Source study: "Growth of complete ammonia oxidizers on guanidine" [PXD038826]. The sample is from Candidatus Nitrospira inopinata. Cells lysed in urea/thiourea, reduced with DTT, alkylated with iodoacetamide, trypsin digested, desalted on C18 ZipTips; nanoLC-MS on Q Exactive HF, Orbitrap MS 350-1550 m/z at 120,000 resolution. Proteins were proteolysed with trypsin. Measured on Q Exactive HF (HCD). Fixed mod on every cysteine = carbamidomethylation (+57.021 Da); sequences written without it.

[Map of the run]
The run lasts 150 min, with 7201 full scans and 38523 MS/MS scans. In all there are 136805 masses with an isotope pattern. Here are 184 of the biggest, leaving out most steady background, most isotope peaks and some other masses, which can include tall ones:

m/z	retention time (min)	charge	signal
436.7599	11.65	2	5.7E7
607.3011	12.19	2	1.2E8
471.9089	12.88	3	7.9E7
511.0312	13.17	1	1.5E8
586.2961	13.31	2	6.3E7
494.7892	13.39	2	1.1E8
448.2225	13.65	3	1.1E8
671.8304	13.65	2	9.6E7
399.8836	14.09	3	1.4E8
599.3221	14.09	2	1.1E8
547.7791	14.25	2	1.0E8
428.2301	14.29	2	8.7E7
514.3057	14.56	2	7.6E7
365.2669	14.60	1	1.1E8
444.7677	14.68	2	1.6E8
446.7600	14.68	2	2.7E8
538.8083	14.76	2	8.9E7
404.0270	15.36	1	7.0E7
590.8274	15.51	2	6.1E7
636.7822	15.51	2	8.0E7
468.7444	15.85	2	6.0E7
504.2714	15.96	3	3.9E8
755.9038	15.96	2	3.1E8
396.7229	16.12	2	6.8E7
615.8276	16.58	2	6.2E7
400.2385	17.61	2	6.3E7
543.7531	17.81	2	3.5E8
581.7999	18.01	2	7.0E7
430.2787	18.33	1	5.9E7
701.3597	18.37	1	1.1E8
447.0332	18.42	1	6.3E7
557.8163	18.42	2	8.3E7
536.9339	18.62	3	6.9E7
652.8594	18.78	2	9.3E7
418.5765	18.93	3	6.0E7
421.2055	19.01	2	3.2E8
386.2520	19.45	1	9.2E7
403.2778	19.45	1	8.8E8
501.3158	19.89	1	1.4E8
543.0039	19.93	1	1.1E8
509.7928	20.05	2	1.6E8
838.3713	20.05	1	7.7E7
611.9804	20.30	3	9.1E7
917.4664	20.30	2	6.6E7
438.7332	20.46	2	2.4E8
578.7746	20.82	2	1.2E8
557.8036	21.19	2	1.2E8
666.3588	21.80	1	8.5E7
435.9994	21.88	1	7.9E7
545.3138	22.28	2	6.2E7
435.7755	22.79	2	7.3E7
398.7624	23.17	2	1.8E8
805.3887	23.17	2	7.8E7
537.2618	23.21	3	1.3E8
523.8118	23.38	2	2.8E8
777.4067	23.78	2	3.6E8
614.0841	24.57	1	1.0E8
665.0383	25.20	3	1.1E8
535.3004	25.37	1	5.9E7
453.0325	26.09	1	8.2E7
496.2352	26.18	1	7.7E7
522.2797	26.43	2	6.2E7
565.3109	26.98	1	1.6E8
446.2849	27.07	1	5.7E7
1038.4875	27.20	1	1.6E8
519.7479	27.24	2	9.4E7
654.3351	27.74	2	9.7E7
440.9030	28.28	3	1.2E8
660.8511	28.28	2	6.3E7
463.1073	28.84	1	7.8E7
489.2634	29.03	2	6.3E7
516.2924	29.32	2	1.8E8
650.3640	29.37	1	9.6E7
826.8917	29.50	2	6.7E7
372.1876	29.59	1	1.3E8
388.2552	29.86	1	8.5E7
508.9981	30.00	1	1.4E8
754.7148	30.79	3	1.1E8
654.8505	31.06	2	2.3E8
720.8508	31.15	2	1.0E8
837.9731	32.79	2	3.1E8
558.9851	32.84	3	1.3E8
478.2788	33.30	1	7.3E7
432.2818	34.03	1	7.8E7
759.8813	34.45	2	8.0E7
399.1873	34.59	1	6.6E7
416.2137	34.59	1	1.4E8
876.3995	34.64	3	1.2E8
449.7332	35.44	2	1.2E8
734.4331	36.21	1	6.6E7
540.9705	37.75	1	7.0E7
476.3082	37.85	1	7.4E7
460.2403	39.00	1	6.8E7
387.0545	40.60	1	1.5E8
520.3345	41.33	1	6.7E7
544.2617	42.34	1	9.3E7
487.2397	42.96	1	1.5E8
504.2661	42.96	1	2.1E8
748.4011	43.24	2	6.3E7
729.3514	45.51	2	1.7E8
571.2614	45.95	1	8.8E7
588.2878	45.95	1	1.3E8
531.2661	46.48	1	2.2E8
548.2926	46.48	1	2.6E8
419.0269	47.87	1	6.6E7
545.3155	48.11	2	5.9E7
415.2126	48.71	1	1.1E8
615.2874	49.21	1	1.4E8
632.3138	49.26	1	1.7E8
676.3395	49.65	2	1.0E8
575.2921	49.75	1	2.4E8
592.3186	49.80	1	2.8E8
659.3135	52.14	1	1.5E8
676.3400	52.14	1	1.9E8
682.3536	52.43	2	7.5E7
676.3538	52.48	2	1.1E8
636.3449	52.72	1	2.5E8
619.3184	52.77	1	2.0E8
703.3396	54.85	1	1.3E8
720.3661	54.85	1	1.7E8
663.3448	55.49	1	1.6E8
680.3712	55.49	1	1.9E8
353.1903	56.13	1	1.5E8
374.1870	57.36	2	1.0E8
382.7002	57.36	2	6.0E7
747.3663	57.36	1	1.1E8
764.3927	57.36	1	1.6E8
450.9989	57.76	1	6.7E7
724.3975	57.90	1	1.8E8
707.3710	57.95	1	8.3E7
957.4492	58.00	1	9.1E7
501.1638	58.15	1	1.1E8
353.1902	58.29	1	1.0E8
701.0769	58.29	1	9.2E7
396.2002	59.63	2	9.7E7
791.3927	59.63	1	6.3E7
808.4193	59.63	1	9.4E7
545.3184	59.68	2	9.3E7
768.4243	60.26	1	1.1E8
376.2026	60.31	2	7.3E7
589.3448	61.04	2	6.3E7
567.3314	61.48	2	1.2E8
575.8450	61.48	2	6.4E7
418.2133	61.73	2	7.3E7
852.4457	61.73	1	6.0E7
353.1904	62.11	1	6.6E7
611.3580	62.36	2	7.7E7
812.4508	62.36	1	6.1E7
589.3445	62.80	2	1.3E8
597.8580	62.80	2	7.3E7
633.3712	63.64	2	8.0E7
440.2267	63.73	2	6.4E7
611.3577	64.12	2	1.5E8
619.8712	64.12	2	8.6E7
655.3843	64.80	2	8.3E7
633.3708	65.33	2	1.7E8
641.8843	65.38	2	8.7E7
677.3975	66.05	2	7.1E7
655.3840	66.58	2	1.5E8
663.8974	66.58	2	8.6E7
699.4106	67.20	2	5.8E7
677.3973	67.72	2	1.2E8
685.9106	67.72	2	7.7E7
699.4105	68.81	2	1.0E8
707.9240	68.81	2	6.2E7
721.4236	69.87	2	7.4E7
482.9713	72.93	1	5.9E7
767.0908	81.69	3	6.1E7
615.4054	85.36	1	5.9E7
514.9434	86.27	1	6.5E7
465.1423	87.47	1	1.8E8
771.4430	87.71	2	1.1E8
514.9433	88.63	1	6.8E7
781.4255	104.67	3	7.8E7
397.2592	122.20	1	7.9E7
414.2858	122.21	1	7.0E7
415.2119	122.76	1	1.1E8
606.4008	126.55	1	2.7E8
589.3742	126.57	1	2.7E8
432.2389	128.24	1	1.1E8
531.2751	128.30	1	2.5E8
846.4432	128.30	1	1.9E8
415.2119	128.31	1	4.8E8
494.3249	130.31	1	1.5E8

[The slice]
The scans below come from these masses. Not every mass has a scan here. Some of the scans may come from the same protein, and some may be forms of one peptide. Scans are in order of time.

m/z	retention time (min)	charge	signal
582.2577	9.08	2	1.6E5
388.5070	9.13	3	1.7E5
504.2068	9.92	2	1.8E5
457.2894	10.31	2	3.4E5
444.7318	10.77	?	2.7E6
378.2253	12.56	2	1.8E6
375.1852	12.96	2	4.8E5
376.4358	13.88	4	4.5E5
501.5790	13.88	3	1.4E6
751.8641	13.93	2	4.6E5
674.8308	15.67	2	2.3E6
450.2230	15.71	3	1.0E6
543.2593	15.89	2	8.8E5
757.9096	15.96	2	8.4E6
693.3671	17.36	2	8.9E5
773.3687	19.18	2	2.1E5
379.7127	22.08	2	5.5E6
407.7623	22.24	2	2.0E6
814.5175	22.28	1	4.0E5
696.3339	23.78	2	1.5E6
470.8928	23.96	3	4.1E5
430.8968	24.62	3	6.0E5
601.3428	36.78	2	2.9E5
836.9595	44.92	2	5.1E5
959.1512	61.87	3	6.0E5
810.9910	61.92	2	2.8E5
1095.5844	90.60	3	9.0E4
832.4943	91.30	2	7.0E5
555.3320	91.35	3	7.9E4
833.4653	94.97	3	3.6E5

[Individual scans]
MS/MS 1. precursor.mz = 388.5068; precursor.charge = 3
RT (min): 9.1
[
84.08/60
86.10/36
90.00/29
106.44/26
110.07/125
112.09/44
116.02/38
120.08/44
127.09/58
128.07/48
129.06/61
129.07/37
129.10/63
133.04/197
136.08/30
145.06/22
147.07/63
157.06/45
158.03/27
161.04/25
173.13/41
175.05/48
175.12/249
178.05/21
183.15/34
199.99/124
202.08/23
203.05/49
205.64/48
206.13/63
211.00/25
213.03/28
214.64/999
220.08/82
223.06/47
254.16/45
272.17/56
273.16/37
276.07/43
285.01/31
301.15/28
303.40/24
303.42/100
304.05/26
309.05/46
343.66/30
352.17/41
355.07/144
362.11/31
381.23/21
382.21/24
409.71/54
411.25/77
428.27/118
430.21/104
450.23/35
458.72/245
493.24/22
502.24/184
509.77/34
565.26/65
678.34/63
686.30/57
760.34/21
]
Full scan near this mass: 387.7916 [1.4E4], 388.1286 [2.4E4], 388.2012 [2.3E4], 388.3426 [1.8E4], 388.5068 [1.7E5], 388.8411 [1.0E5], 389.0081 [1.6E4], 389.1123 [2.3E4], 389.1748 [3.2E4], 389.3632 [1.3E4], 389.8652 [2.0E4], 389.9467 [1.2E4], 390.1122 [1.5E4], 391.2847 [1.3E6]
Annotation: y3++ (214.64) | y1 (175.12) | y8++ (458.72) | a1 (133.04) | y9++ (502.24) | y3 (428.27) | y7++ (430.21) | a2 (220.08) | y3-NH3 (411.25) | y3-NH3++ (206.13) | y5-NH3 (686.30) | int. PR (254.16) | imm(R-NH3) (112.09) | int. CD (276.07) | y5++ (352.17) | b4 (362.11) | y5-NH3++ (343.66) | int. SGGV (301.15) | int. SGG (202.08) | int. SG (145.06) | y9-H2O++ (493.24)
Best candidate: CSGGVCDPRR - 95%
From: Uncharacterized protein (NITINOP_1423, A0A0S4KTD3, Candidatus Nitrospira)

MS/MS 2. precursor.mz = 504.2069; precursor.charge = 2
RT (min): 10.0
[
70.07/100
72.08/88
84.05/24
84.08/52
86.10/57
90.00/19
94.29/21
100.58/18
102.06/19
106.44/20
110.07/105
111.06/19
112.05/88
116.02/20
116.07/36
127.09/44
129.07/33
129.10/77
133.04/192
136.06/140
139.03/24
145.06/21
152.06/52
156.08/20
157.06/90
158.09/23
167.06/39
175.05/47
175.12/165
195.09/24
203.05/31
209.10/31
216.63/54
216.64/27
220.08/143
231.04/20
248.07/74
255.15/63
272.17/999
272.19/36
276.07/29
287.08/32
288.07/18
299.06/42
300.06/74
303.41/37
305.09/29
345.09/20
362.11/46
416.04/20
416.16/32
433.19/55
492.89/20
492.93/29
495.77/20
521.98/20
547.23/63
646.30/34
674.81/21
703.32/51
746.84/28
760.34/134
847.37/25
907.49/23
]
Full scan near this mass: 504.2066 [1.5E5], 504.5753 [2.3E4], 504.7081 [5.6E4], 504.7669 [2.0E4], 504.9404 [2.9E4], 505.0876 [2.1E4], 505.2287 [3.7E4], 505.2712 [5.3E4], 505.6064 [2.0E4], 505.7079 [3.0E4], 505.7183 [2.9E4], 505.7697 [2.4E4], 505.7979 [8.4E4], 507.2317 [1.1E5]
Compared with scan 1, this peptide measures about 156.10 Da lighter. Recurring here: scan 1's b4 and y1. Moved by the same mass: scan 1's y3 to 272.17 (y2 here).
Annotation: y2 (272.17) | a1 (133.04) | y1 (175.12) | a2 (220.08) | y7 (760.34) | imm(P) (70.07) | imm(V) (72.08) | b2 (248.07) | y4 (547.23) | y2-NH3 (255.15) | y6 (703.32) | b4 (362.11) | y5 (646.30) | b3-H2O (287.08) | int. CD (276.07) | b3 (305.09) | y8 (847.37) | y1-NH3 (158.09) | int. SG (145.06)
Best candidate: CSGGVCDPR - 99%
From: Uncharacterized protein (NITINOP_1423, A0A0S4KTD3, Candidatus Nitrospira)

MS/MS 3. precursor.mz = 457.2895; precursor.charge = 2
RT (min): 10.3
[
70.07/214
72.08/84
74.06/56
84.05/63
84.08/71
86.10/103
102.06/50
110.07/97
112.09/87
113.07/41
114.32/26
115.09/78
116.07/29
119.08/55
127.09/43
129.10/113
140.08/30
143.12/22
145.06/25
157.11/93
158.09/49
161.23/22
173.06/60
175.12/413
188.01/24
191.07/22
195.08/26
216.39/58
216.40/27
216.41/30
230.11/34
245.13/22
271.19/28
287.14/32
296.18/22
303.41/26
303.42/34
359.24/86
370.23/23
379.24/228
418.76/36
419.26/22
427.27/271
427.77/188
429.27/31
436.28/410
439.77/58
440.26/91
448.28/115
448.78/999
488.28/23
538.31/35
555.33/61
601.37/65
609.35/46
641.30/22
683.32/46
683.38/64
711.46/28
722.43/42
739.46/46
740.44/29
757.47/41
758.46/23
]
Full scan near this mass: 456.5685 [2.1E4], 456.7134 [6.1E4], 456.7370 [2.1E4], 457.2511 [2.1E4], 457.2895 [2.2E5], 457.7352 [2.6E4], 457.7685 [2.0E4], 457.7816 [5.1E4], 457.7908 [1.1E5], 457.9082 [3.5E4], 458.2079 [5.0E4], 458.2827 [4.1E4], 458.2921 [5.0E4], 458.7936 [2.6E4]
Annotation: prec-NH3++ (448.78) | y1 (175.12) | y6++ (379.24) | prec-H2O++ (448.28) | imm(L/I) (86.10) | y1-H2O (157.11) | imm(R-NH3) (112.09) | y3 (359.24) | y5 (601.37) | imm(E-H2O) (84.05) | imm(E) (102.06) | y1-NH3 (158.09) | b5-NH3 (609.35) | b6 (739.46) | b6-NH3 (722.43) | y6 (757.47) | b4-NH3 (538.31) | y6-NH3 (740.44) | a6 (711.46) | y4 (488.28) | b6++ (370.23) | b2-NH3 (296.18)
Best candidate: RRLEAIR - 99%
From: Formimidoyltransferase-cyclodeaminase (NITINOP_1642, A0A0S4KTG6, Candidatus Nitrospira)

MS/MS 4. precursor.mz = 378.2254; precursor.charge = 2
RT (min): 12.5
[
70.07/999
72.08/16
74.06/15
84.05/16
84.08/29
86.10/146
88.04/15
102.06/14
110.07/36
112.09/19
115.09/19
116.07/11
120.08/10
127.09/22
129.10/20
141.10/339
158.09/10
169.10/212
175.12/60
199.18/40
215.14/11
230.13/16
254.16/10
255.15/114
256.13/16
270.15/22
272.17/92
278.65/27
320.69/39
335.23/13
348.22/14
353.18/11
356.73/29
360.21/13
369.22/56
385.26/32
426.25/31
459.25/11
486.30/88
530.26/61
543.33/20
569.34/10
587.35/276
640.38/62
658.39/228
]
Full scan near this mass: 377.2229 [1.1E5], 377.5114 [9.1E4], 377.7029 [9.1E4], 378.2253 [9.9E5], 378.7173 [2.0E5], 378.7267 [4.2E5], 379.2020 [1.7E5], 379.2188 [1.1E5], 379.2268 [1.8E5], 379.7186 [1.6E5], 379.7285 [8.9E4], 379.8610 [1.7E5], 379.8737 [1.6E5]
Annotation: imm(P) (70.07) | imm(L/I) (86.10) | y2-NH3 (255.15) | y2 (272.17) | y1 (175.12) | prec-H2O++ (369.22) | y3 (385.26) | int. ATP (270.15) | imm(R-NH3) (112.09) | b3-H2O (256.13) | a1 (74.06) | b4-H2O (353.18) | y2-H2O (254.16) | y1-NH3 (158.09)
Best candidate: TATPLPR - 10% / TATPIPR - 10% / anything else - 80%
These differ only by I and L, which have the same mass.
From: Transcription-repair-coupling factor (mfd, A0A0S4KPU0, Candidatus Nitrospira), if the peptide is right

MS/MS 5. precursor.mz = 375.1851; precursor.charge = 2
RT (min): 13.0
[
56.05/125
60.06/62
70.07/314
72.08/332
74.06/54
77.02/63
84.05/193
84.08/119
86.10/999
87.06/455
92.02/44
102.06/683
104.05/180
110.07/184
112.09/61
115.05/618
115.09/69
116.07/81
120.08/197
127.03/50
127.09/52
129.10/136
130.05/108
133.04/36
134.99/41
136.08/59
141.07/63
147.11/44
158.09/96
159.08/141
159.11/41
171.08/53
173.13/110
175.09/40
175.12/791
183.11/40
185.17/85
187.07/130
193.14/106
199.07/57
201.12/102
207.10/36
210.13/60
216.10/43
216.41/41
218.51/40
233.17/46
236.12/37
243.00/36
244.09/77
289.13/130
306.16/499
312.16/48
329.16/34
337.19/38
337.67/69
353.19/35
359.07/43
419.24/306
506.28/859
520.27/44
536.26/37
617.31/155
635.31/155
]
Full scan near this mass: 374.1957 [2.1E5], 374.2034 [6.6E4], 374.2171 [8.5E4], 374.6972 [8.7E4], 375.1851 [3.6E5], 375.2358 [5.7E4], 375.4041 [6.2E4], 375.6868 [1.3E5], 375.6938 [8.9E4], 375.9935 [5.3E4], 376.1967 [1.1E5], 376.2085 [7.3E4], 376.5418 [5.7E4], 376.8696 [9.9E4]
Annotation: imm(L/I) (86.10) | y4 (506.28) | y1 (175.12) | imm(E) (102.06) | b2 (115.05) | y2 (306.16) | a2 (87.06) | y3 (419.24) | imm(E-H2O) (84.05) | imm(M) (104.05) | y5 (635.31) | y5-H2O (617.31) | int. GE-CO (159.08) | y2-NH3 (289.13) | int. GE (187.07) | int. SL-CO (173.13) | int. SL (201.12) | y1-NH3 (158.09) | b3 (244.09) | y6-H2O++ (337.67) | imm(R-NH3) (112.09) | a3 (216.10) | int. SL-H2O (183.11)
Best candidate: GGESLMR - 98%
From: Gamma-glutamyl phosphate reductase (proA, A0A0S4KTQ8, Candidatus Nitrospira)

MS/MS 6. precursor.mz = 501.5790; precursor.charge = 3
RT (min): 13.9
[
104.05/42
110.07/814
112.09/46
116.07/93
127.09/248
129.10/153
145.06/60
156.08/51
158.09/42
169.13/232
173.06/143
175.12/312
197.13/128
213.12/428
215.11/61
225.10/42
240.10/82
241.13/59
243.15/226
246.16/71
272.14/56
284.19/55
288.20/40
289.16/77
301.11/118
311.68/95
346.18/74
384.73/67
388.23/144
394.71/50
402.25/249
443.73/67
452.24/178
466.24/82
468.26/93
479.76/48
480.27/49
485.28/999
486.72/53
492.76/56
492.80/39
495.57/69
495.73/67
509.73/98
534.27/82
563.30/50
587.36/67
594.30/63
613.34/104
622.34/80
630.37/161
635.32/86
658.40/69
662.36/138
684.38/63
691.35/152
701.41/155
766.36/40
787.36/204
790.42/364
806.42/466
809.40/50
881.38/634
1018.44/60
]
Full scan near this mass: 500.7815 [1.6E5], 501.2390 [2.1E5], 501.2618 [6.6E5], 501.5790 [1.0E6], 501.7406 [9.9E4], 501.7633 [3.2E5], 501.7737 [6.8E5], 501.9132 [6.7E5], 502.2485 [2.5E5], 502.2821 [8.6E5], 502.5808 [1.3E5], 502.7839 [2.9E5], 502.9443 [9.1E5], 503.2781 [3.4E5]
Annotation: y4 (485.28) | imm(H) (110.07) | b7 (881.38) | y1 (175.12) | int. PV-CO (169.13) | y4++ (243.15) | y3 (388.23) | int. PV (197.13) | b8++ (509.73) | y5++ (311.68) | y4-NH3 (468.26) | b5 (635.32) | b4 (534.27) | y5 (622.34) | y2 (289.16) | prec-H2O+++ (495.57) | b8 (1018.44) | b2-NH3 (241.13) | y2-NH3 (272.14) | imm(R-NH3) (112.09) | imm(M) (104.05) | y1-NH3 (158.09) | b6 (766.36)
Best candidate: TRFETMDHPVNR - 99%
From: Alginate export domain-containing protein (NITINOP_3183, A0A0S4L082, Candidatus Nitrospira)

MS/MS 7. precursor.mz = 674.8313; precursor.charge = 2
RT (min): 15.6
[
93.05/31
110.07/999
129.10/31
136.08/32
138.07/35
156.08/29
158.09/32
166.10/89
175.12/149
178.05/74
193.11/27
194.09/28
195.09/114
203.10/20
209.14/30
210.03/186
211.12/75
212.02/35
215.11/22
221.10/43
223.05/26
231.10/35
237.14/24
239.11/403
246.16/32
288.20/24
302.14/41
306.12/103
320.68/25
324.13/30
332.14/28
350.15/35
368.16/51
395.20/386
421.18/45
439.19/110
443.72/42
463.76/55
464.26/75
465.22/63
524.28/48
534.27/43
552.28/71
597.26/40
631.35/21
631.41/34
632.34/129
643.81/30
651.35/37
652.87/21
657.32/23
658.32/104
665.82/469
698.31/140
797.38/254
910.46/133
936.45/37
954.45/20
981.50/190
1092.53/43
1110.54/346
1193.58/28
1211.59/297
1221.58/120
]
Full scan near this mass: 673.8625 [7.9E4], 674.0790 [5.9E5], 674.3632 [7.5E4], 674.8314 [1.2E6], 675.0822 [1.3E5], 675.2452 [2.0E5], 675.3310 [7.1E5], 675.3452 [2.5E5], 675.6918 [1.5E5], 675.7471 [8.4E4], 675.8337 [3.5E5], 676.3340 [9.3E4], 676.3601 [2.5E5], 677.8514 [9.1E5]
Annotation: imm(H) (110.07) | prec-H2O++ (665.82) | b2 (239.11) | y3 (395.20) | y10 (1110.54) | y11 (1211.59) | y7 (797.38) | y9 (981.50) | y1 (175.12) | y6 (698.31) | y8 (910.46) | b4 (439.19) | a2 (211.12) | b5 (552.28) | b3 (368.16) | a5 (524.28) | b4-H2O (421.18) | b2-H2O (221.10) | b5-H2O (534.27) | y10-H2O (1092.53) | int. TEA (302.14) | y5 (597.26) | b6 (651.35) | b9-H2O (936.45) | b3-H2O (350.15) | int. TE (231.10) | y1-NH3 (158.09) | imm(Y) (136.08) | y11-H2O (1193.58) | y2-NH3 (215.11) | b9 (954.45) | int. TE-CO (203.10)
Best candidate: HTEAIVTSDYGR - 99%
From: Gamma-glutamyl phosphate reductase (proA, A0A0S4KTQ8, Candidatus Nitrospira)

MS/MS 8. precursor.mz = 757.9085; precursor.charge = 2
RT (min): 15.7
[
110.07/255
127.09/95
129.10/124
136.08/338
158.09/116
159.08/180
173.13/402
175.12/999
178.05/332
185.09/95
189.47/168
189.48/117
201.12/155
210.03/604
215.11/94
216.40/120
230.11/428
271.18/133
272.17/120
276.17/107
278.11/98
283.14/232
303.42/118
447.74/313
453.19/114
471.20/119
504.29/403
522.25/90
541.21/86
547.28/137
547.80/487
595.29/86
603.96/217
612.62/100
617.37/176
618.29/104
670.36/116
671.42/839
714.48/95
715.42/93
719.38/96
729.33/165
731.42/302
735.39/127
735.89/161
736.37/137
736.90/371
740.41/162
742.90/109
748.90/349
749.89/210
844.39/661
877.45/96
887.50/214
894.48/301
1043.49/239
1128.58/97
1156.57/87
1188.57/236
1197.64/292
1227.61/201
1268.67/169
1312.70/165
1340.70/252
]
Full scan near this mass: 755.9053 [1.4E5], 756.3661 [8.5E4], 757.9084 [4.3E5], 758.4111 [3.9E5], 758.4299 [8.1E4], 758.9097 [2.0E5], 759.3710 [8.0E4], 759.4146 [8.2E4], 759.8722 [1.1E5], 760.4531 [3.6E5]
Annotation: y1 (175.12) | y6 (671.42) | b10 (844.39) | b3 (230.11) | prec-H2O++ (748.90) | y12-NH3 (1197.64) | b15 (1340.70) | b12 (1043.49) | b4-H2O (283.14) | y8 (887.50) | b14 (1227.61) | b2 (159.08) | y13-NH3 (1268.67) | a15 (1312.70) | y2-NH3 (271.18) | y1-NH3 (158.09) | y14-NH3++ (670.36) | a13 (1128.58) | b12++ (522.25) | b13 (1156.57)
Best candidate: SAAAGGGRTDAQIALR - 99%
From: Alginate export domain-containing protein (NITINOP_3183, A0A0S4L082, Candidatus Nitrospira)

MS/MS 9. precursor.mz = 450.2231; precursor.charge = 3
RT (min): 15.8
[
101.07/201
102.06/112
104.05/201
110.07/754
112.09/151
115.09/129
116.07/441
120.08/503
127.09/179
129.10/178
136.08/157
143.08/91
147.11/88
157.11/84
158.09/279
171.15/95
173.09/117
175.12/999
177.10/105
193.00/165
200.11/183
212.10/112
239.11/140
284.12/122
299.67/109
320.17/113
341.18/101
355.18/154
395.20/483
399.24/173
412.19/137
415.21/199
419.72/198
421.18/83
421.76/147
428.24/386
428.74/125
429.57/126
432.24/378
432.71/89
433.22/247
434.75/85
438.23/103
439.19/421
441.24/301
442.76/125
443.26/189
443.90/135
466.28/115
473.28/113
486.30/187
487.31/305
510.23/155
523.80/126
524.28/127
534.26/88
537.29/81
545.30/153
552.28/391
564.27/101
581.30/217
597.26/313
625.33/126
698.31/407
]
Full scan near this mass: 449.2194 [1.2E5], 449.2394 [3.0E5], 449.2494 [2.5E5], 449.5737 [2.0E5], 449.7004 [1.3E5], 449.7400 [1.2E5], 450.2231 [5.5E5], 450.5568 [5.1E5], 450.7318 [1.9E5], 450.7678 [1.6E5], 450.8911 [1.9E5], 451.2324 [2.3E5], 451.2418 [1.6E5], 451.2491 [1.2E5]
Same neutral mass as scan 7, in a different charge state and at about the same time. The peaks in common include that scan's b2, b4, b5, y1, y3, y5 and y6.
Annotation: y1 (175.12) | imm(H) (110.07) | y3 (395.20) | b4 (439.19) | y6 (698.31) | b5 (552.28) | y5 (597.26) | y1-NH3 (158.09) | imm(Y) (136.08) | y4 (510.23) | imm(R-NH3) (112.09) | b2 (239.11) | a5 (524.28) | imm(E) (102.06) | b5-H2O (534.26) | y1-H2O (157.11) | b4-H2O (421.18)
Best candidate: HTEAIVTSDYGR - 99%
From: Gamma-glutamyl phosphate reductase (proA, A0A0S4KTQ8, Candidatus Nitrospira)

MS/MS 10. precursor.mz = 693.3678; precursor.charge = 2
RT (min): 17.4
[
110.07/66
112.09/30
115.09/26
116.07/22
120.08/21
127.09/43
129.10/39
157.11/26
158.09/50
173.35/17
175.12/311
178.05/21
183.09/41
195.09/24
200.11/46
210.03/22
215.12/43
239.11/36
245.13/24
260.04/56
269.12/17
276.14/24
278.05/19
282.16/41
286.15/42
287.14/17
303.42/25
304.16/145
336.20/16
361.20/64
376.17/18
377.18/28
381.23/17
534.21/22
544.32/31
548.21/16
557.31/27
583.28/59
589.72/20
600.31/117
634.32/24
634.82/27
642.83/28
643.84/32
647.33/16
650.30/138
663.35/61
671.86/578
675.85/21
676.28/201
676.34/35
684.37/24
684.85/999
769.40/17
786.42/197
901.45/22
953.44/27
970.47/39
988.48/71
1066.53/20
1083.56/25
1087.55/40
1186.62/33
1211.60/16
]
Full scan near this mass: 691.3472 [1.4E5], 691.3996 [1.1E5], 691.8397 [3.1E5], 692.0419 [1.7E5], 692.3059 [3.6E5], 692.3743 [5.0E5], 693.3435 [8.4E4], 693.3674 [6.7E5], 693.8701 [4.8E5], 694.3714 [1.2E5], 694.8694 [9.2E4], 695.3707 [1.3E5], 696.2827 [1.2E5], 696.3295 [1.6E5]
Annotation: prec-NH3++ (684.85) | y1 (175.12) | y7 (786.42) | b5 (600.31) | y9 (988.48) | b5-NH3 (583.28) | y1-NH3 (158.09) | b1 (200.11) | y2-NH3 (286.15) | b2-NH3 (282.16) | y10 (1087.55) | b9 (970.47) | y11 (1186.62) | y5 (544.32) | imm(R-NH3) (112.09) | b9-NH3 (953.44) | y1-H2O (157.11) | b10 (1083.56) | prec-H2O++ (684.37) | y8 (901.45) | b10-NH3 (1066.53) | b3-NH3 (381.23) | y7-NH3 (769.40)
Best candidate: (carb)-RVVSDNQGALQR - 90%
From: 3-deoxy-D-manno-octulosonic acid transferase (waaA, A0A0S4L249, Candidatus Nitrospira)

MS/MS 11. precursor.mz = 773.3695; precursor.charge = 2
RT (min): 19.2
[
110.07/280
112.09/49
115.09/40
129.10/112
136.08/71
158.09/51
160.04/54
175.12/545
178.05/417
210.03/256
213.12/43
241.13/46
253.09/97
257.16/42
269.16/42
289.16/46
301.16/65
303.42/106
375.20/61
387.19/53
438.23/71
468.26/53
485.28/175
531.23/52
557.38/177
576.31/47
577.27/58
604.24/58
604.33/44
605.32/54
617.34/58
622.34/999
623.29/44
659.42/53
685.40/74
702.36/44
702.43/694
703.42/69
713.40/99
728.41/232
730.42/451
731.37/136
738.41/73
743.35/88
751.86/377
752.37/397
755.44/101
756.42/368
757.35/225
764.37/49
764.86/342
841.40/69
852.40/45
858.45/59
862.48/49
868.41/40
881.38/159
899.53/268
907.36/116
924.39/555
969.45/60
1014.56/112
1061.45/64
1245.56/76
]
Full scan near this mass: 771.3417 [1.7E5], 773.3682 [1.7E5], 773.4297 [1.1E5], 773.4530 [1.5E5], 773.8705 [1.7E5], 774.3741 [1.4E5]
Against scan 6, this peptide measures about 43.01 Da heavier. Shared peaks include scan 6's y1, y2, y4 and y5. Moved by the same mass, divided by the ion's charge: that scan's b4 to 577.27, b7 to 924.39, b8 to 1061.45, b8++ to 531.23.
Annotation: y5 (622.34) | b7 (924.39) | y1 (175.12) | prec-NH3++ (764.86) | imm(H) (110.07) | y4 (485.28) | b7-NH3 (907.36) | y10 (1245.56) | b2 (301.16) | b8 (1061.45) | y8 (969.45) | b4 (577.27) | y5-NH3 (605.32) | y4-NH3 (468.26) | b8++ (531.23) | y1-NH3 (158.09) | imm(R-NH3) (112.09) | y2 (289.16) | y10++ (623.29) | y7 (868.41)
Best candidate: (carb)-TRFETMDHPVNR - 65% / anything else - 35%
From: Alginate export domain-containing protein (NITINOP_3183, A0A0S4L082, Candidatus Nitrospira), if the peptide is right

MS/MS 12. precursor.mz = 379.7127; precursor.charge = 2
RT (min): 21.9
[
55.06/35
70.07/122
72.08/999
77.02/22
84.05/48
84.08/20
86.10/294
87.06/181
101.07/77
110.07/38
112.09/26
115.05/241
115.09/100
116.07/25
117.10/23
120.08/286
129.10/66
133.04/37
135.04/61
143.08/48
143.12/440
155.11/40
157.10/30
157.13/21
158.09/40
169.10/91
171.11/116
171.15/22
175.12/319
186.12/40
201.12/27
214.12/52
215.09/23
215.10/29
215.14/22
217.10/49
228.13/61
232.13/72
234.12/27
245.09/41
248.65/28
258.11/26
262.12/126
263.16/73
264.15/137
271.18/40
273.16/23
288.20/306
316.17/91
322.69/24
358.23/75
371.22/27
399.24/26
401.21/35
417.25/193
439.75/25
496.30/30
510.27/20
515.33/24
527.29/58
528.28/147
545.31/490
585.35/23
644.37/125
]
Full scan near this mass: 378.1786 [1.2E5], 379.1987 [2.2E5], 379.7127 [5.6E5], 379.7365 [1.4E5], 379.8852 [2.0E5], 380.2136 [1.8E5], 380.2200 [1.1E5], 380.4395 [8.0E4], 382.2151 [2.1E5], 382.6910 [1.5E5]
Annotation: no ion series assigned
Best candidate: unidentified

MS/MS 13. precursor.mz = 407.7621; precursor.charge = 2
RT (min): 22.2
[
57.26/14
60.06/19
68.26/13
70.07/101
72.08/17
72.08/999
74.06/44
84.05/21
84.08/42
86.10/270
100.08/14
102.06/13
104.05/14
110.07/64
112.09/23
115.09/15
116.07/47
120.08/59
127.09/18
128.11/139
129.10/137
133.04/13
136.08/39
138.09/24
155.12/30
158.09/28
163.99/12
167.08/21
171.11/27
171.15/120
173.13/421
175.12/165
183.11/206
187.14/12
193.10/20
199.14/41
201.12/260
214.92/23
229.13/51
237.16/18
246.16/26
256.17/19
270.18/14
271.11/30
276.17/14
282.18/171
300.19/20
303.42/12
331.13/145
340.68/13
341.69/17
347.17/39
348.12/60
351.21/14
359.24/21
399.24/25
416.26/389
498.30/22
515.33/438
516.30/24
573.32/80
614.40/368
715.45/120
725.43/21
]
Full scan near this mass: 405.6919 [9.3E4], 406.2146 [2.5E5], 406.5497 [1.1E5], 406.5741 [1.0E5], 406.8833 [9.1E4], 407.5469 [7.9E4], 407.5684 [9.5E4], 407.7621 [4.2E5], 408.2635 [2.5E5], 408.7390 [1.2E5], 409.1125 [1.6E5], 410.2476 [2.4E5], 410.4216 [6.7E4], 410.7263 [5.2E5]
Annotation: imm(V) (72.08) | y5 (515.33) | a2 (173.13) | y4 (416.26) | y6 (614.40) | imm(L/I) (86.10) | b2 (201.12) | b2-H2O (183.11) | b3-H2O (282.18) | y1 (175.12) | y7 (715.45) | int. VV-CO (171.15) | y2-NH3 (229.13) | imm(T) (74.06) | int. VV (199.14) | y1-NH3 (158.09) | int. GL (171.11) | y2 (246.16) | y4-NH3 (399.24) | imm(R-NH3) (112.09) | y5-NH3 (498.30) | y3 (359.24) | b3 (300.19) | int. VVG (256.17) | int. VGL (270.18)
Best candidate: VTVVGLAR - 99%
From: UDP-N-acetylmuramoylalanine--D-glutamate ligase (murD, A0A0S4KQ41, Candidatus Nitrospira)

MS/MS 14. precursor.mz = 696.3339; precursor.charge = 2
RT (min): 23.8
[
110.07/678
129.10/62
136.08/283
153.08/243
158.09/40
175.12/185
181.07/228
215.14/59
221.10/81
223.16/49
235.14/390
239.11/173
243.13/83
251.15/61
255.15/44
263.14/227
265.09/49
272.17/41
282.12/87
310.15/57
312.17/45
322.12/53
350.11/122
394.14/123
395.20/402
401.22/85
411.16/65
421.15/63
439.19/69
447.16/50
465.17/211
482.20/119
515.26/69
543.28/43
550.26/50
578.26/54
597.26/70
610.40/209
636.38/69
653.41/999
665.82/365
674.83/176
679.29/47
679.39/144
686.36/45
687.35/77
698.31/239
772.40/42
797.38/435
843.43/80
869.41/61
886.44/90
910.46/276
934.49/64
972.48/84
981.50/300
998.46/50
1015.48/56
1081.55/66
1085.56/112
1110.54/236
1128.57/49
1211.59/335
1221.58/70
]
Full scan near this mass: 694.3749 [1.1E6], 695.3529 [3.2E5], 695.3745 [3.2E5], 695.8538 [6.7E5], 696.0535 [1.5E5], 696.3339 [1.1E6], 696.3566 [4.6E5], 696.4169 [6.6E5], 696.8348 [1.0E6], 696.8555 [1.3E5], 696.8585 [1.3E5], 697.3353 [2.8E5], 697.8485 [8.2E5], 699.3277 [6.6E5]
Against scan 7, this peptide measures about 43.01 Da heavier. Shared peaks include scan 7's y3, y5, y6, y7, y8, y9, y10 and y11. Shifted by that mass: that scan's b2 to 282.12, b3 to 411.16, b4 to 482.20.
Annotation: imm(H) (110.07) | y7 (797.38) | y3 (395.20) | y11 (1211.59) | y9 (981.50) | imm(Y) (136.08) | y8 (910.46) | a1 (153.08) | y6 (698.31) | y10 (1110.54) | b1 (181.07) | y1 (175.12) | b4 (482.20) | b2 (282.12) | y5 (597.26) | b3 (411.16) | y1-NH3 (158.09)
Best candidate: (carb)-HTEAIVTSDYGR - 90%
From: Gamma-glutamyl phosphate reductase (proA, A0A0S4KTQ8, Candidatus Nitrospira)

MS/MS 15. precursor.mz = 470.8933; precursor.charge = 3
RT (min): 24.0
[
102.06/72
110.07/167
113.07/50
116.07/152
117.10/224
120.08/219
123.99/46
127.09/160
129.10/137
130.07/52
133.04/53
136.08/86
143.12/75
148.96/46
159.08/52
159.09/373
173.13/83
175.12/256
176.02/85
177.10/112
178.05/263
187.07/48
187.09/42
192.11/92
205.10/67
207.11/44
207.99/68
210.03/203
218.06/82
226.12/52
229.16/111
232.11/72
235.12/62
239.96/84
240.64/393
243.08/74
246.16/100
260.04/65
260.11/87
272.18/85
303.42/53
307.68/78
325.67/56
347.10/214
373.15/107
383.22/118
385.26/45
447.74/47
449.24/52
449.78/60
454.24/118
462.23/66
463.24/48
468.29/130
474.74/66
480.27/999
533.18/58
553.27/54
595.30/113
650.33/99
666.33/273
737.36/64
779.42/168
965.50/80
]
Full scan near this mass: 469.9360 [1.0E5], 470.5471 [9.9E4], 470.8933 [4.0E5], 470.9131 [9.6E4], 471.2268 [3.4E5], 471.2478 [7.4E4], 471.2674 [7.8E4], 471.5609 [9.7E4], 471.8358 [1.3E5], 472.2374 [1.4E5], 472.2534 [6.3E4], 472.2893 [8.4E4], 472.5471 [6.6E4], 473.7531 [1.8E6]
Annotation: y4 (480.27) | y4++ (240.64) | imm(W) (159.09) | y6 (666.33) | y1 (175.12) | int. CGE (347.10) | y7 (779.42) | imm(H) (110.07) | y3 (383.22) | y5 (595.30) | int. GEW (373.15) | y2 (246.16) | y3++ (192.11) | b2 (260.11) | int. CG (218.06) | y8 (965.50) | a2 (232.11) | imm(E) (102.06) | y8-NH3++ (474.74) | int. PH (235.12) | int. CGEW (533.18) | imm(C(cam)) (133.04) | int. GE-CO (159.08) | int. GE (187.07) | y4-NH3 (463.24)
Best candidate: VCGEWLADPHAR - 99%
From: 3-deoxy-D-manno-octulosonic acid transferase (waaA, A0A0S4L249, Candidatus Nitrospira)

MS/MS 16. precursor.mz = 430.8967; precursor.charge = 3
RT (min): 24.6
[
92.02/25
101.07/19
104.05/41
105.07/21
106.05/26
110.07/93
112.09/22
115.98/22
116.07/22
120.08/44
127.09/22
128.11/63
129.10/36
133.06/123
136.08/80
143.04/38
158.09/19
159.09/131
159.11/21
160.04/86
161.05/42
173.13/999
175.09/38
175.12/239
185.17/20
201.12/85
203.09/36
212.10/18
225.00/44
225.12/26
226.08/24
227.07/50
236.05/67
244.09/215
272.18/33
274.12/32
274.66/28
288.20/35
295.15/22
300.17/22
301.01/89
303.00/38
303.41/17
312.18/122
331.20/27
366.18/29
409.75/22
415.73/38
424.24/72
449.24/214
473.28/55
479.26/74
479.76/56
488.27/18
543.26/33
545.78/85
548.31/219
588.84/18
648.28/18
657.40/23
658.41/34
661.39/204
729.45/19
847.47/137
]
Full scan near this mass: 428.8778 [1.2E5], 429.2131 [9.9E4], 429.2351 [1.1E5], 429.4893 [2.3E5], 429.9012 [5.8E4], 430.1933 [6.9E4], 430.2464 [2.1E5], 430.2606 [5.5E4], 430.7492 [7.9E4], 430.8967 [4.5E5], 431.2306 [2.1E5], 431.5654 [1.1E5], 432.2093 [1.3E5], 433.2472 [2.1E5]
Annotation: a2 (173.13) | y1 (175.12) | y4 (548.31) | int. DQ (244.09) | y3 (449.24) | y5 (661.39) | y6 (847.47) | imm(W) (159.09) | y2 (312.18) | imm(H) (110.07) | b2 (201.12) | y8++ (545.78) | y6++ (424.24) | y7-NH3++ (479.76) | y6-NH3++ (415.73) | int. IDQW (543.26) | int. WL-CO (272.18) | y4++ (274.66) | y5++ (331.20) | y3++ (225.12) | int. WL (300.17) | imm(R-NH3) (112.09) | y2-NH3 (295.15) | imm(Q) (101.07) | y1-NH3 (158.09) | y7++ (488.27)
Best candidate: SIDQWLVHHR - 99%
From: Transcriptional regulator, LysR family (NITINOP_0493, A0A0S4KQ38, Candidatus Nitrospira)

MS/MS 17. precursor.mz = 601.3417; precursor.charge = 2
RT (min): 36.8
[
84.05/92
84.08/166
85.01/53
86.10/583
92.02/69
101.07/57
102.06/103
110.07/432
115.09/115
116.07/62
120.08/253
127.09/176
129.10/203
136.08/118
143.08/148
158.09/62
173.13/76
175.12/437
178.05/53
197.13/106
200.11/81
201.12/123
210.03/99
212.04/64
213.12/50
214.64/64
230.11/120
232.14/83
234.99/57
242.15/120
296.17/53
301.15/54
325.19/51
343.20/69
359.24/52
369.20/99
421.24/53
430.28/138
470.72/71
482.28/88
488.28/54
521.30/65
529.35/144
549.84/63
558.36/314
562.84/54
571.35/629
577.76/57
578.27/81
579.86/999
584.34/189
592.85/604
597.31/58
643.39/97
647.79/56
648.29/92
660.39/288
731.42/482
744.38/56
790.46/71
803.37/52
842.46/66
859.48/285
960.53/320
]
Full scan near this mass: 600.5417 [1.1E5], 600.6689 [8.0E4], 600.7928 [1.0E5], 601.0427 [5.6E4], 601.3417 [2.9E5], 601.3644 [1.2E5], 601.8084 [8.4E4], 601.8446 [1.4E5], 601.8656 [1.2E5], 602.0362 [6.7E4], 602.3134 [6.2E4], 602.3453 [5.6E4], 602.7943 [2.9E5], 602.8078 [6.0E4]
Annotation: imm(L/I) (86.10) | y7 (731.42) | y1 (175.12) | y9 (960.53) | y6 (660.39) | y8 (859.48) | b2 (143.08) | y5 (529.35) | y4 (430.28) | b3 (242.15) | a2 (115.09) | imm(Q-NH3) (84.05) | b4 (343.20) | y8-NH3 (842.46) | y10-H2O++ (521.30) | y1-NH3 (158.09) | imm(Q) (101.07) | int. TQA (301.15) | y3 (359.24) | b4-H2O (325.19)
Best candidate: AAVTQAMVAALR - 99%
From: Formimidoyltransferase-cyclodeaminase (NITINOP_1642, A0A0S4KTG6, Candidatus Nitrospira)

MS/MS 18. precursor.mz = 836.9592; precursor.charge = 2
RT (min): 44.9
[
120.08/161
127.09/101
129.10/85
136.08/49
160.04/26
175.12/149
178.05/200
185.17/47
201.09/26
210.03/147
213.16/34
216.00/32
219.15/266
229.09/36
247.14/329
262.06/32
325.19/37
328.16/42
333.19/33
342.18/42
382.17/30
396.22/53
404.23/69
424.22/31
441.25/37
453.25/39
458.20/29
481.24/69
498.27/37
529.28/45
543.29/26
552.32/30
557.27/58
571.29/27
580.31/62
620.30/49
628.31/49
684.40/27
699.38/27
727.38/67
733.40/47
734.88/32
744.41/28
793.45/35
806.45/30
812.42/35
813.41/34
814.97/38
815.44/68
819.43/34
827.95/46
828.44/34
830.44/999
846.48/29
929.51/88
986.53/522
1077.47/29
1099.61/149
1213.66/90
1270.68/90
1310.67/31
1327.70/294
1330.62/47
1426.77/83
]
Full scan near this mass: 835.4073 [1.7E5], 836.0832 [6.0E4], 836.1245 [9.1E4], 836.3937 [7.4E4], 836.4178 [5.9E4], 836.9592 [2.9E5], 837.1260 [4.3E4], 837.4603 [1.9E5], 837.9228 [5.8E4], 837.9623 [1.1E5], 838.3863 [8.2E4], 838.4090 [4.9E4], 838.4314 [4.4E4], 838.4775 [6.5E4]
Annotation: y8 (830.44) | y10 (986.53) | b2 (247.14) | y14 (1327.70) | a2 (219.15) | imm(F) (120.08) | y11 (1099.61) | y1 (175.12) | y12 (1213.66) | y13 (1270.68) | y9 (929.51) | y15 (1426.77) | y4 (404.23) | b8-NH3 (727.38) | b6-NH3 (557.27) | y6 (620.30) | prec-H2O++ (827.95) | int. GGNL (342.18) | int. VGGN (328.16) | int. GGN (229.09) | y8-H2O (812.42) | y8-NH3 (813.41) | prec-NH3++ (828.44) | y3 (333.19) | y14-NH3 (1310.67) | b8 (744.41) | int. EA (201.09)
Best candidate: VFVGGNLGVPLSEAASR - 99%
From: UDP-N-acetylmuramoylalanine--D-glutamate ligase (murD, A0A0S4KQ41, Candidatus Nitrospira)

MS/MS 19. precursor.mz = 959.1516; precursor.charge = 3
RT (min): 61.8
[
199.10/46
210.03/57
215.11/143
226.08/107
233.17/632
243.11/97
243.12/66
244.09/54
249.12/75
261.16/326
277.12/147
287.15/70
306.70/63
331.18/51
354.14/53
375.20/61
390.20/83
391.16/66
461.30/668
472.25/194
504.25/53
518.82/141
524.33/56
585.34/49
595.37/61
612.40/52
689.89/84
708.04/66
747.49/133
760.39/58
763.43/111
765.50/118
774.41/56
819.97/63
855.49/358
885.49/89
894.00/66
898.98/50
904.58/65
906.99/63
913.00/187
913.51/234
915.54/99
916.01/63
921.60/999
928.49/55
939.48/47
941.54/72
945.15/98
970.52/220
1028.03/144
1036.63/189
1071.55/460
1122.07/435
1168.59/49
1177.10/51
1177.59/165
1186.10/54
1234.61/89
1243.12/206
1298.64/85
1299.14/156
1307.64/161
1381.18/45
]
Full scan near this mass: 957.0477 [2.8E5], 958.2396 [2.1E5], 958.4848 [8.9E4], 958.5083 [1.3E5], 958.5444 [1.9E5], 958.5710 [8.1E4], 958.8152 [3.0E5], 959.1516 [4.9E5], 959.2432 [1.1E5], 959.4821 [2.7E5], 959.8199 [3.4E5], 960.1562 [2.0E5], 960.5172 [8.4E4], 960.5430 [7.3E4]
Annotation: y8 (921.60) | y8++ (461.30) | a2 (233.17) | y19++ (1071.55) | y20++ (1122.07) | y15++ (855.49) | b2 (261.16) | y16++ M+1 (913.51) | y17++ (970.52) | y22++ (1243.12) | y9 (1036.63) | y16++ (913.00) | y21-NH3++ (1177.59) | y23++ (1307.64) | y23-NH3++ (1299.14) | int. FE (277.12) | y18++ (1028.03) | int. NQ-CO (215.11) | y9++ (518.82) | y13++ (763.43) | int. EN-H2O (226.08) | int. NQ (243.11) | y22-NH3++ (1234.61) | y23-H2O++ (1298.64) | y12++ (689.89) | b3 (390.20) | int. FE-CO (249.12) | int. FEN (391.16) | y8-NH3 (904.58) | y5++ (306.70) | y14++ (819.97) | y5-NH3 (595.37) | int. LFN (375.20) | y4-NH3 (524.33) | y21++ (1186.10) | int. EN (244.09) | b4 (504.25) | y5 (612.40) | y21-H2O++ (1177.10) | y24++ (1381.18)
Best candidate: IFENQTSDDDALFNLDDPLVAPLRR as its M+1 isotope - 99%
From: UDP-N-acetylmuramoylalanine--D-glutamate ligase (murD, A0A0S4KQ41, Candidatus Nitrospira)

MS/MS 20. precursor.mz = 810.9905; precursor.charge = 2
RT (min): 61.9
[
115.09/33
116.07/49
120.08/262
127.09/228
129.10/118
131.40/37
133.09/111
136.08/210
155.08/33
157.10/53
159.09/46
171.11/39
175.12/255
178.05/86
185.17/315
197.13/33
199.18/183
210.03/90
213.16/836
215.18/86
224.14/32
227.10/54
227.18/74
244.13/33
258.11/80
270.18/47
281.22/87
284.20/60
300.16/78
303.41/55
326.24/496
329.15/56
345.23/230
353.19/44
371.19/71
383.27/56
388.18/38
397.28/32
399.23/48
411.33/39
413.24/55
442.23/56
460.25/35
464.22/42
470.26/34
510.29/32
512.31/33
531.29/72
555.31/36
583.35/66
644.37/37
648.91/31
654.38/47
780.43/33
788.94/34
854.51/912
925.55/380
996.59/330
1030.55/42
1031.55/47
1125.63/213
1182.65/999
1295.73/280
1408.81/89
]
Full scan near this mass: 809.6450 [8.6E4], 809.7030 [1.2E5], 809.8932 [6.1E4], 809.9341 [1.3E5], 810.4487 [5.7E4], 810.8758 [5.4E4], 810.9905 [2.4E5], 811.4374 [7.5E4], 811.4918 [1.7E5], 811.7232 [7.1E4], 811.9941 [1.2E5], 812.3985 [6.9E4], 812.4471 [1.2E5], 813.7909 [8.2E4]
Annotation: y12 (1182.65) | y8 (854.51) | b2 (213.16) | b3 (326.24) | y9 (925.55) | y10 (996.59) | a2 (185.17) | y13 (1295.73) | y1 (175.12) | y3 (345.23) | y11 (1125.63) | int. LI-CO (199.18) | y14 (1408.81) | int. GEA (258.11) | int. IGE (300.16) | int. LI (227.18) | y5 (531.29) | int. IGEA (371.19) | int. LIG (284.20) | int. GEAA (329.15) | int. VLIG (383.27) | int. LIGE (413.24) | int. IG (171.11) | y6 (644.37) | y4 (460.25) | int. PLIAD (510.29)
Best candidate: LVLIGEAAPLIADAVR - 99%
From: UDP-N-acetylmuramoylalanine--D-glutamate ligase (murD, A0A0S4KQ41, Candidatus Nitrospira)

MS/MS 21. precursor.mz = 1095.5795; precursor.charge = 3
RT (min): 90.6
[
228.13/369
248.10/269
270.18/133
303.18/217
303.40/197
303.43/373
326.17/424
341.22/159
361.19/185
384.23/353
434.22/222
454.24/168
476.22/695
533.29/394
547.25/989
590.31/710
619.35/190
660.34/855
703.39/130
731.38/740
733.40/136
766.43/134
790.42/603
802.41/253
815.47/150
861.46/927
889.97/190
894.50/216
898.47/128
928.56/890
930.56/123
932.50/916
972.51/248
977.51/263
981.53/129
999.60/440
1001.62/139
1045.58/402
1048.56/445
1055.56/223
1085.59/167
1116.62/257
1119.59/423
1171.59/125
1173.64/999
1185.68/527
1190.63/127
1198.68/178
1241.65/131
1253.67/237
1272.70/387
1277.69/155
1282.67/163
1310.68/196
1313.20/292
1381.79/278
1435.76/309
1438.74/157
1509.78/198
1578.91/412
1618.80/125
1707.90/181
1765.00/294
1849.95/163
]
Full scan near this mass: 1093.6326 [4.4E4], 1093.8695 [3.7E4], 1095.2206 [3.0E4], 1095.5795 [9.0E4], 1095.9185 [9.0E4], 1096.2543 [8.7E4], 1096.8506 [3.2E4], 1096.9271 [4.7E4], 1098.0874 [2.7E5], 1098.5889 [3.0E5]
Annotation: y13 (1173.64) | b5 (547.25) | y9 (861.46) | y10 (932.50) | b6 (660.34) | b7 (731.38) | y6 (590.31) | b4 (476.22) | y8 (790.42) | y11 (1045.58) | y5 (533.29) | y14 (1272.70) | int. VGA (228.13) | y15 (1435.76) | y29++ (1313.20) | b2 (248.10) | y12 (1116.62) | b8 (802.41) | b12 (1253.67) | b10 (1055.56) | y4 (434.22) | y3 (303.18) | b19++ (889.97) | b3 (361.19) | b18 (1707.90) | b20 (1849.95) | b28-H2O++ (1282.67) | int. VGAL (341.22) | y28++ (1277.69) | int. LGV (270.18) | y7 (703.39)
Best candidate: (carb)-GFLDAIAAPRPTPGGGSVAAYVGALAASLGVMGAR - 85% / anything else - 15%
From: Formimidoyltransferase-cyclodeaminase (NITINOP_1642, A0A0S4KTG6, Candidatus Nitrospira)

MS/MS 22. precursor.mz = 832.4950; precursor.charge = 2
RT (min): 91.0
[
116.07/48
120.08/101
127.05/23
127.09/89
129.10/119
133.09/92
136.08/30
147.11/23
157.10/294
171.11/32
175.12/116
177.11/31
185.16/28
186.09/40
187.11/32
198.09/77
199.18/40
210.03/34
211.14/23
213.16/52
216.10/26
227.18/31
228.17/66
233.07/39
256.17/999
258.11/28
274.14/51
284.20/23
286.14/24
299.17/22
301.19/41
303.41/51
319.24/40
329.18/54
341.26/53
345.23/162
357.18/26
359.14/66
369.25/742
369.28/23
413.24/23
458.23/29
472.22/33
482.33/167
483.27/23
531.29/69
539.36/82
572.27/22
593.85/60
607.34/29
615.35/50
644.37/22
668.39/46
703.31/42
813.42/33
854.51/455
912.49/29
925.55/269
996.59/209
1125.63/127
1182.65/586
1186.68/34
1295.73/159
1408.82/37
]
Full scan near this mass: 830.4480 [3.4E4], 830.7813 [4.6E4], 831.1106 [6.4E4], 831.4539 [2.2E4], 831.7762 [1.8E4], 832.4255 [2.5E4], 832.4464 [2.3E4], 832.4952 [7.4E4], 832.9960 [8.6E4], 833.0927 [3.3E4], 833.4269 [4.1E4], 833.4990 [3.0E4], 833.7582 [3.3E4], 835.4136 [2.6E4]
Compared with scan 20, this peptide measures about 43.01 Da heavier. The peaks in common include scan 20's y6, y8, y9, y10, y11, y12, y13 and y14. Shifted by that mass: that scan's b2 to 256.17, b3 to 369.25.
Annotation: b2 (256.17) | b3 (369.25) | y12 (1182.65) | y8 (854.51) | b1 (157.10) | y9 (925.55) | y10 (996.59) | b4 (482.33) | y3 (345.23) | y13 (1295.73) | y11 (1125.63) | a1 (129.10) | y1 (175.12) | b5 (539.36) | y5 (531.29) | a2 (228.17) | a3 (341.26) | int. VL (213.16) | b6 (668.39) | int. LI-CO (199.18) | y14 (1408.82) | int. IG (171.11) | int. LI (227.18) | int. GEA (258.11) | int. VL-CO (185.16) | int. ADAV (357.18) | int. DAV (286.14) | int. LIG (284.20) | int. PL (211.14) | int. LIGE (413.24) | y6 (644.37)
Best candidate: (carb)-LVLIGEAAPLIADAVR - 90%
From: UDP-N-acetylmuramoylalanine--D-glutamate ligase (murD, A0A0S4KQ41, Candidatus Nitrospira)

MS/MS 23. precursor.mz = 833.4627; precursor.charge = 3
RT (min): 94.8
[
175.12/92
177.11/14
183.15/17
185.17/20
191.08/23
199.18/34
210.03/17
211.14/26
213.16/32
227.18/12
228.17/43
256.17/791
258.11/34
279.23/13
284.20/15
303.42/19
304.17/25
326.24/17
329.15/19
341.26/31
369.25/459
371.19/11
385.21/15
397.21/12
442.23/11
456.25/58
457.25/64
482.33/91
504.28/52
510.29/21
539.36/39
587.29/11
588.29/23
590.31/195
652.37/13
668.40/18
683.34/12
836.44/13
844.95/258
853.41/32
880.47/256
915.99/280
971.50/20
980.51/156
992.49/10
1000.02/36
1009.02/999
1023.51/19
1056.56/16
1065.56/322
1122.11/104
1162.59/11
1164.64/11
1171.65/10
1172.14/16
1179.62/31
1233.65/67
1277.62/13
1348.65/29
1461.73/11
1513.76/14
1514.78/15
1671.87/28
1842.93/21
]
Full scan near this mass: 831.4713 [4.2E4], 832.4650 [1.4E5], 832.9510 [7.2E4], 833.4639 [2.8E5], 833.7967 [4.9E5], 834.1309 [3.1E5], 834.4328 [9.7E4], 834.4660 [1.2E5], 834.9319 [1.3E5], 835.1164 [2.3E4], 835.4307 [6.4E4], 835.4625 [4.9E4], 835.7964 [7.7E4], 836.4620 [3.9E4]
Relative to scan 22, this peptide measures about 834.39 Da heavier. The peaks in common include that scan's b2, b3, b4, b5, b6 and y1. Shifted by that mass: that scan's y3 to 1179.62 (y10 here).
Annotation: y19++ (1009.02) | b2 (256.17) | b3 (369.25) | y20++ (1065.56) | y17++ (915.99) | y15++ (844.95) | y16++ (880.47) | y10++ (590.31) | y18++ (980.51) | y21++ (1122.11) | y1 (175.12) | b4 (482.33) | y4 (504.28) | a2 (228.17) | b5 (539.36) | y19-H2O++ (1000.02) | int. GEA (258.11) | int. LI-CO (199.18) | int. VL (213.16) | y7 (853.41) | a3 (341.26) | y10 (1179.62) | y12-NH3 (1348.65) | y15-NH3 (1671.87) | int. PL (211.14) | y2 (304.17) | int. PLIAD (510.29) | y18-H2O++ (971.50) | int. VL-CO (185.17) | int. GEAA (329.15) | b6 (668.40) | int. PL-CO (183.15) | int. VLI (326.24) | y22++ M+1 (1172.14) | y20-H2O++ (1056.56) | int. LIG (284.20) | y15-NH3++ (836.44) | y11-NH3 (1277.62) | int. LI (227.18) | y12++ (683.34) | y13-NH3 (1461.73) | int. IGEA (371.19) | y10-NH3 (1162.59) | y8-NH3 (992.49) | y22++ (1171.65)
Best candidate: (carb)-LVLIGEAAPLIADAVRGYESIER - 90%
From: UDP-N-acetylmuramoylalanine--D-glutamate ligase (murD, A0A0S4KQ41, Candidatus Nitrospira)

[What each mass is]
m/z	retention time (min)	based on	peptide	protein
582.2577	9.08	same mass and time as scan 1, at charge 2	CSGGVCDPRR	Uncharacterized protein (A0A0S4KTD3)
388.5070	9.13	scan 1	CSGGVCDPRR	Uncharacterized protein (A0A0S4KTD3)
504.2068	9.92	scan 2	CSGGVCDPR	Uncharacterized protein (A0A0S4KTD3)
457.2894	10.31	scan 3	RRLEAIR	Formimidoyltransferase-cyclodeaminase (A0A0S4KTG6)
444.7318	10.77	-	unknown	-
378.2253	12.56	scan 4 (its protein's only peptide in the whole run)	TATPLPR (only a guess)	mfd, if the peptide is right (rests on one peptide)
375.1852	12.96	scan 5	GGESLMR	proA
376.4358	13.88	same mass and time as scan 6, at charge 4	TRFETMDHPVNR	Alginate export domain-containing protein (A0A0S4L082)
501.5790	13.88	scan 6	TRFETMDHPVNR	Alginate export domain-containing protein (A0A0S4L082)
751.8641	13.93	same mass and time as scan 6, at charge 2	TRFETMDHPVNR	Alginate export domain-containing protein (A0A0S4L082)
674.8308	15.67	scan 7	HTEAIVTSDYGR	proA
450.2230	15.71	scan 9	HTEAIVTSDYGR	proA
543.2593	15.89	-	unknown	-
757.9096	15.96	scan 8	SAAAGGGRTDAQIALR	Alginate export domain-containing protein (A0A0S4L082)
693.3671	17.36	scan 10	(carb)-RVVSDNQGALQR	waaA
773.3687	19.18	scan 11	(carb)-TRFETMDHPVNR (uncertain)	Alginate export domain-containing protein (A0A0S4L082), if the peptide is right
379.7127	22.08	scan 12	unknown	-
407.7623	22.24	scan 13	VTVVGLAR	murD
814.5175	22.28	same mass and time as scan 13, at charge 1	VTVVGLAR	murD
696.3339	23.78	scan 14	(carb)-HTEAIVTSDYGR	proA
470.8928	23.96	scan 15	VCGEWLADPHAR	waaA
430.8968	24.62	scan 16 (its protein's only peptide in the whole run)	SIDQWLVHHR	Transcriptional regulator, LysR family (A0A0S4KQ38) (rests on one peptide)
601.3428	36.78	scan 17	AAVTQAMVAALR	Formimidoyltransferase-cyclodeaminase (A0A0S4KTG6)
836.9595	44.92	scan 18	VFVGGNLGVPLSEAASR	murD
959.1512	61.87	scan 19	IFENQTSDDDALFNLDDPLVAPLRR as its M+1 isotope	murD
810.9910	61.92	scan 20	LVLIGEAAPLIADAVR	murD
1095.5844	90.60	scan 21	(carb)-GFLDAIAAPRPTPGGGSVAAYVGALAASLGVMGAR	Formimidoyltransferase-cyclodeaminase (A0A0S4KTG6)
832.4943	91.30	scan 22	(carb)-LVLIGEAAPLIADAVR	murD
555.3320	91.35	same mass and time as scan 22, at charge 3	(carb)-LVLIGEAAPLIADAVR	murD
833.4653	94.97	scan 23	(carb)-LVLIGEAAPLIADAVRGYESIER	murD

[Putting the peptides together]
- Scans 1 and 2: 2 peptides of Uncharacterized protein (NITINOP_1423, A0A0S4KTD3, Candidatus Nitrospira). These scans cover residues 18-27 of its 146 residues.
- Scans 3, 17 and 21: 3 peptides of Formimidoyltransferase-cyclodeaminase (NITINOP_1642, A0A0S4KTG6, Candidatus Nitrospira). These scans cover residues 136-142, 272-283 and 311-345 of its 493 residues.
- Scans 5, 7, 9 and 14: 2 peptides of Gamma-glutamyl phosphate reductase (proA, A0A0S4KTQ8, Candidatus Nitrospira). These scans cover residues 220-226 and 355-366 of its 432 residues.
- Scans 6 and 8: 2 peptides of Alginate export domain-containing protein (NITINOP_3183, A0A0S4L082, Candidatus Nitrospira). These scans cover residues 133-160 of its 536 residues. Scan 11 may belong here too.
- Scans 10 and 15: 2 peptides of 3-deoxy-D-manno-octulosonic acid transferase (waaA, A0A0S4L249, Candidatus Nitrospira). These scans cover residues 385-396 and 405-416 of its 438 residues.
- Scans 13, 18, 19, 20, 22 and 23: 5 peptides of UDP-N-acetylmuramoylalanine--D-glutamate ligase (murD, A0A0S4KQ41, Candidatus Nitrospira). These scans cover residues 14-21, 143-159, 222-246 and 396-418 of its 470 residues.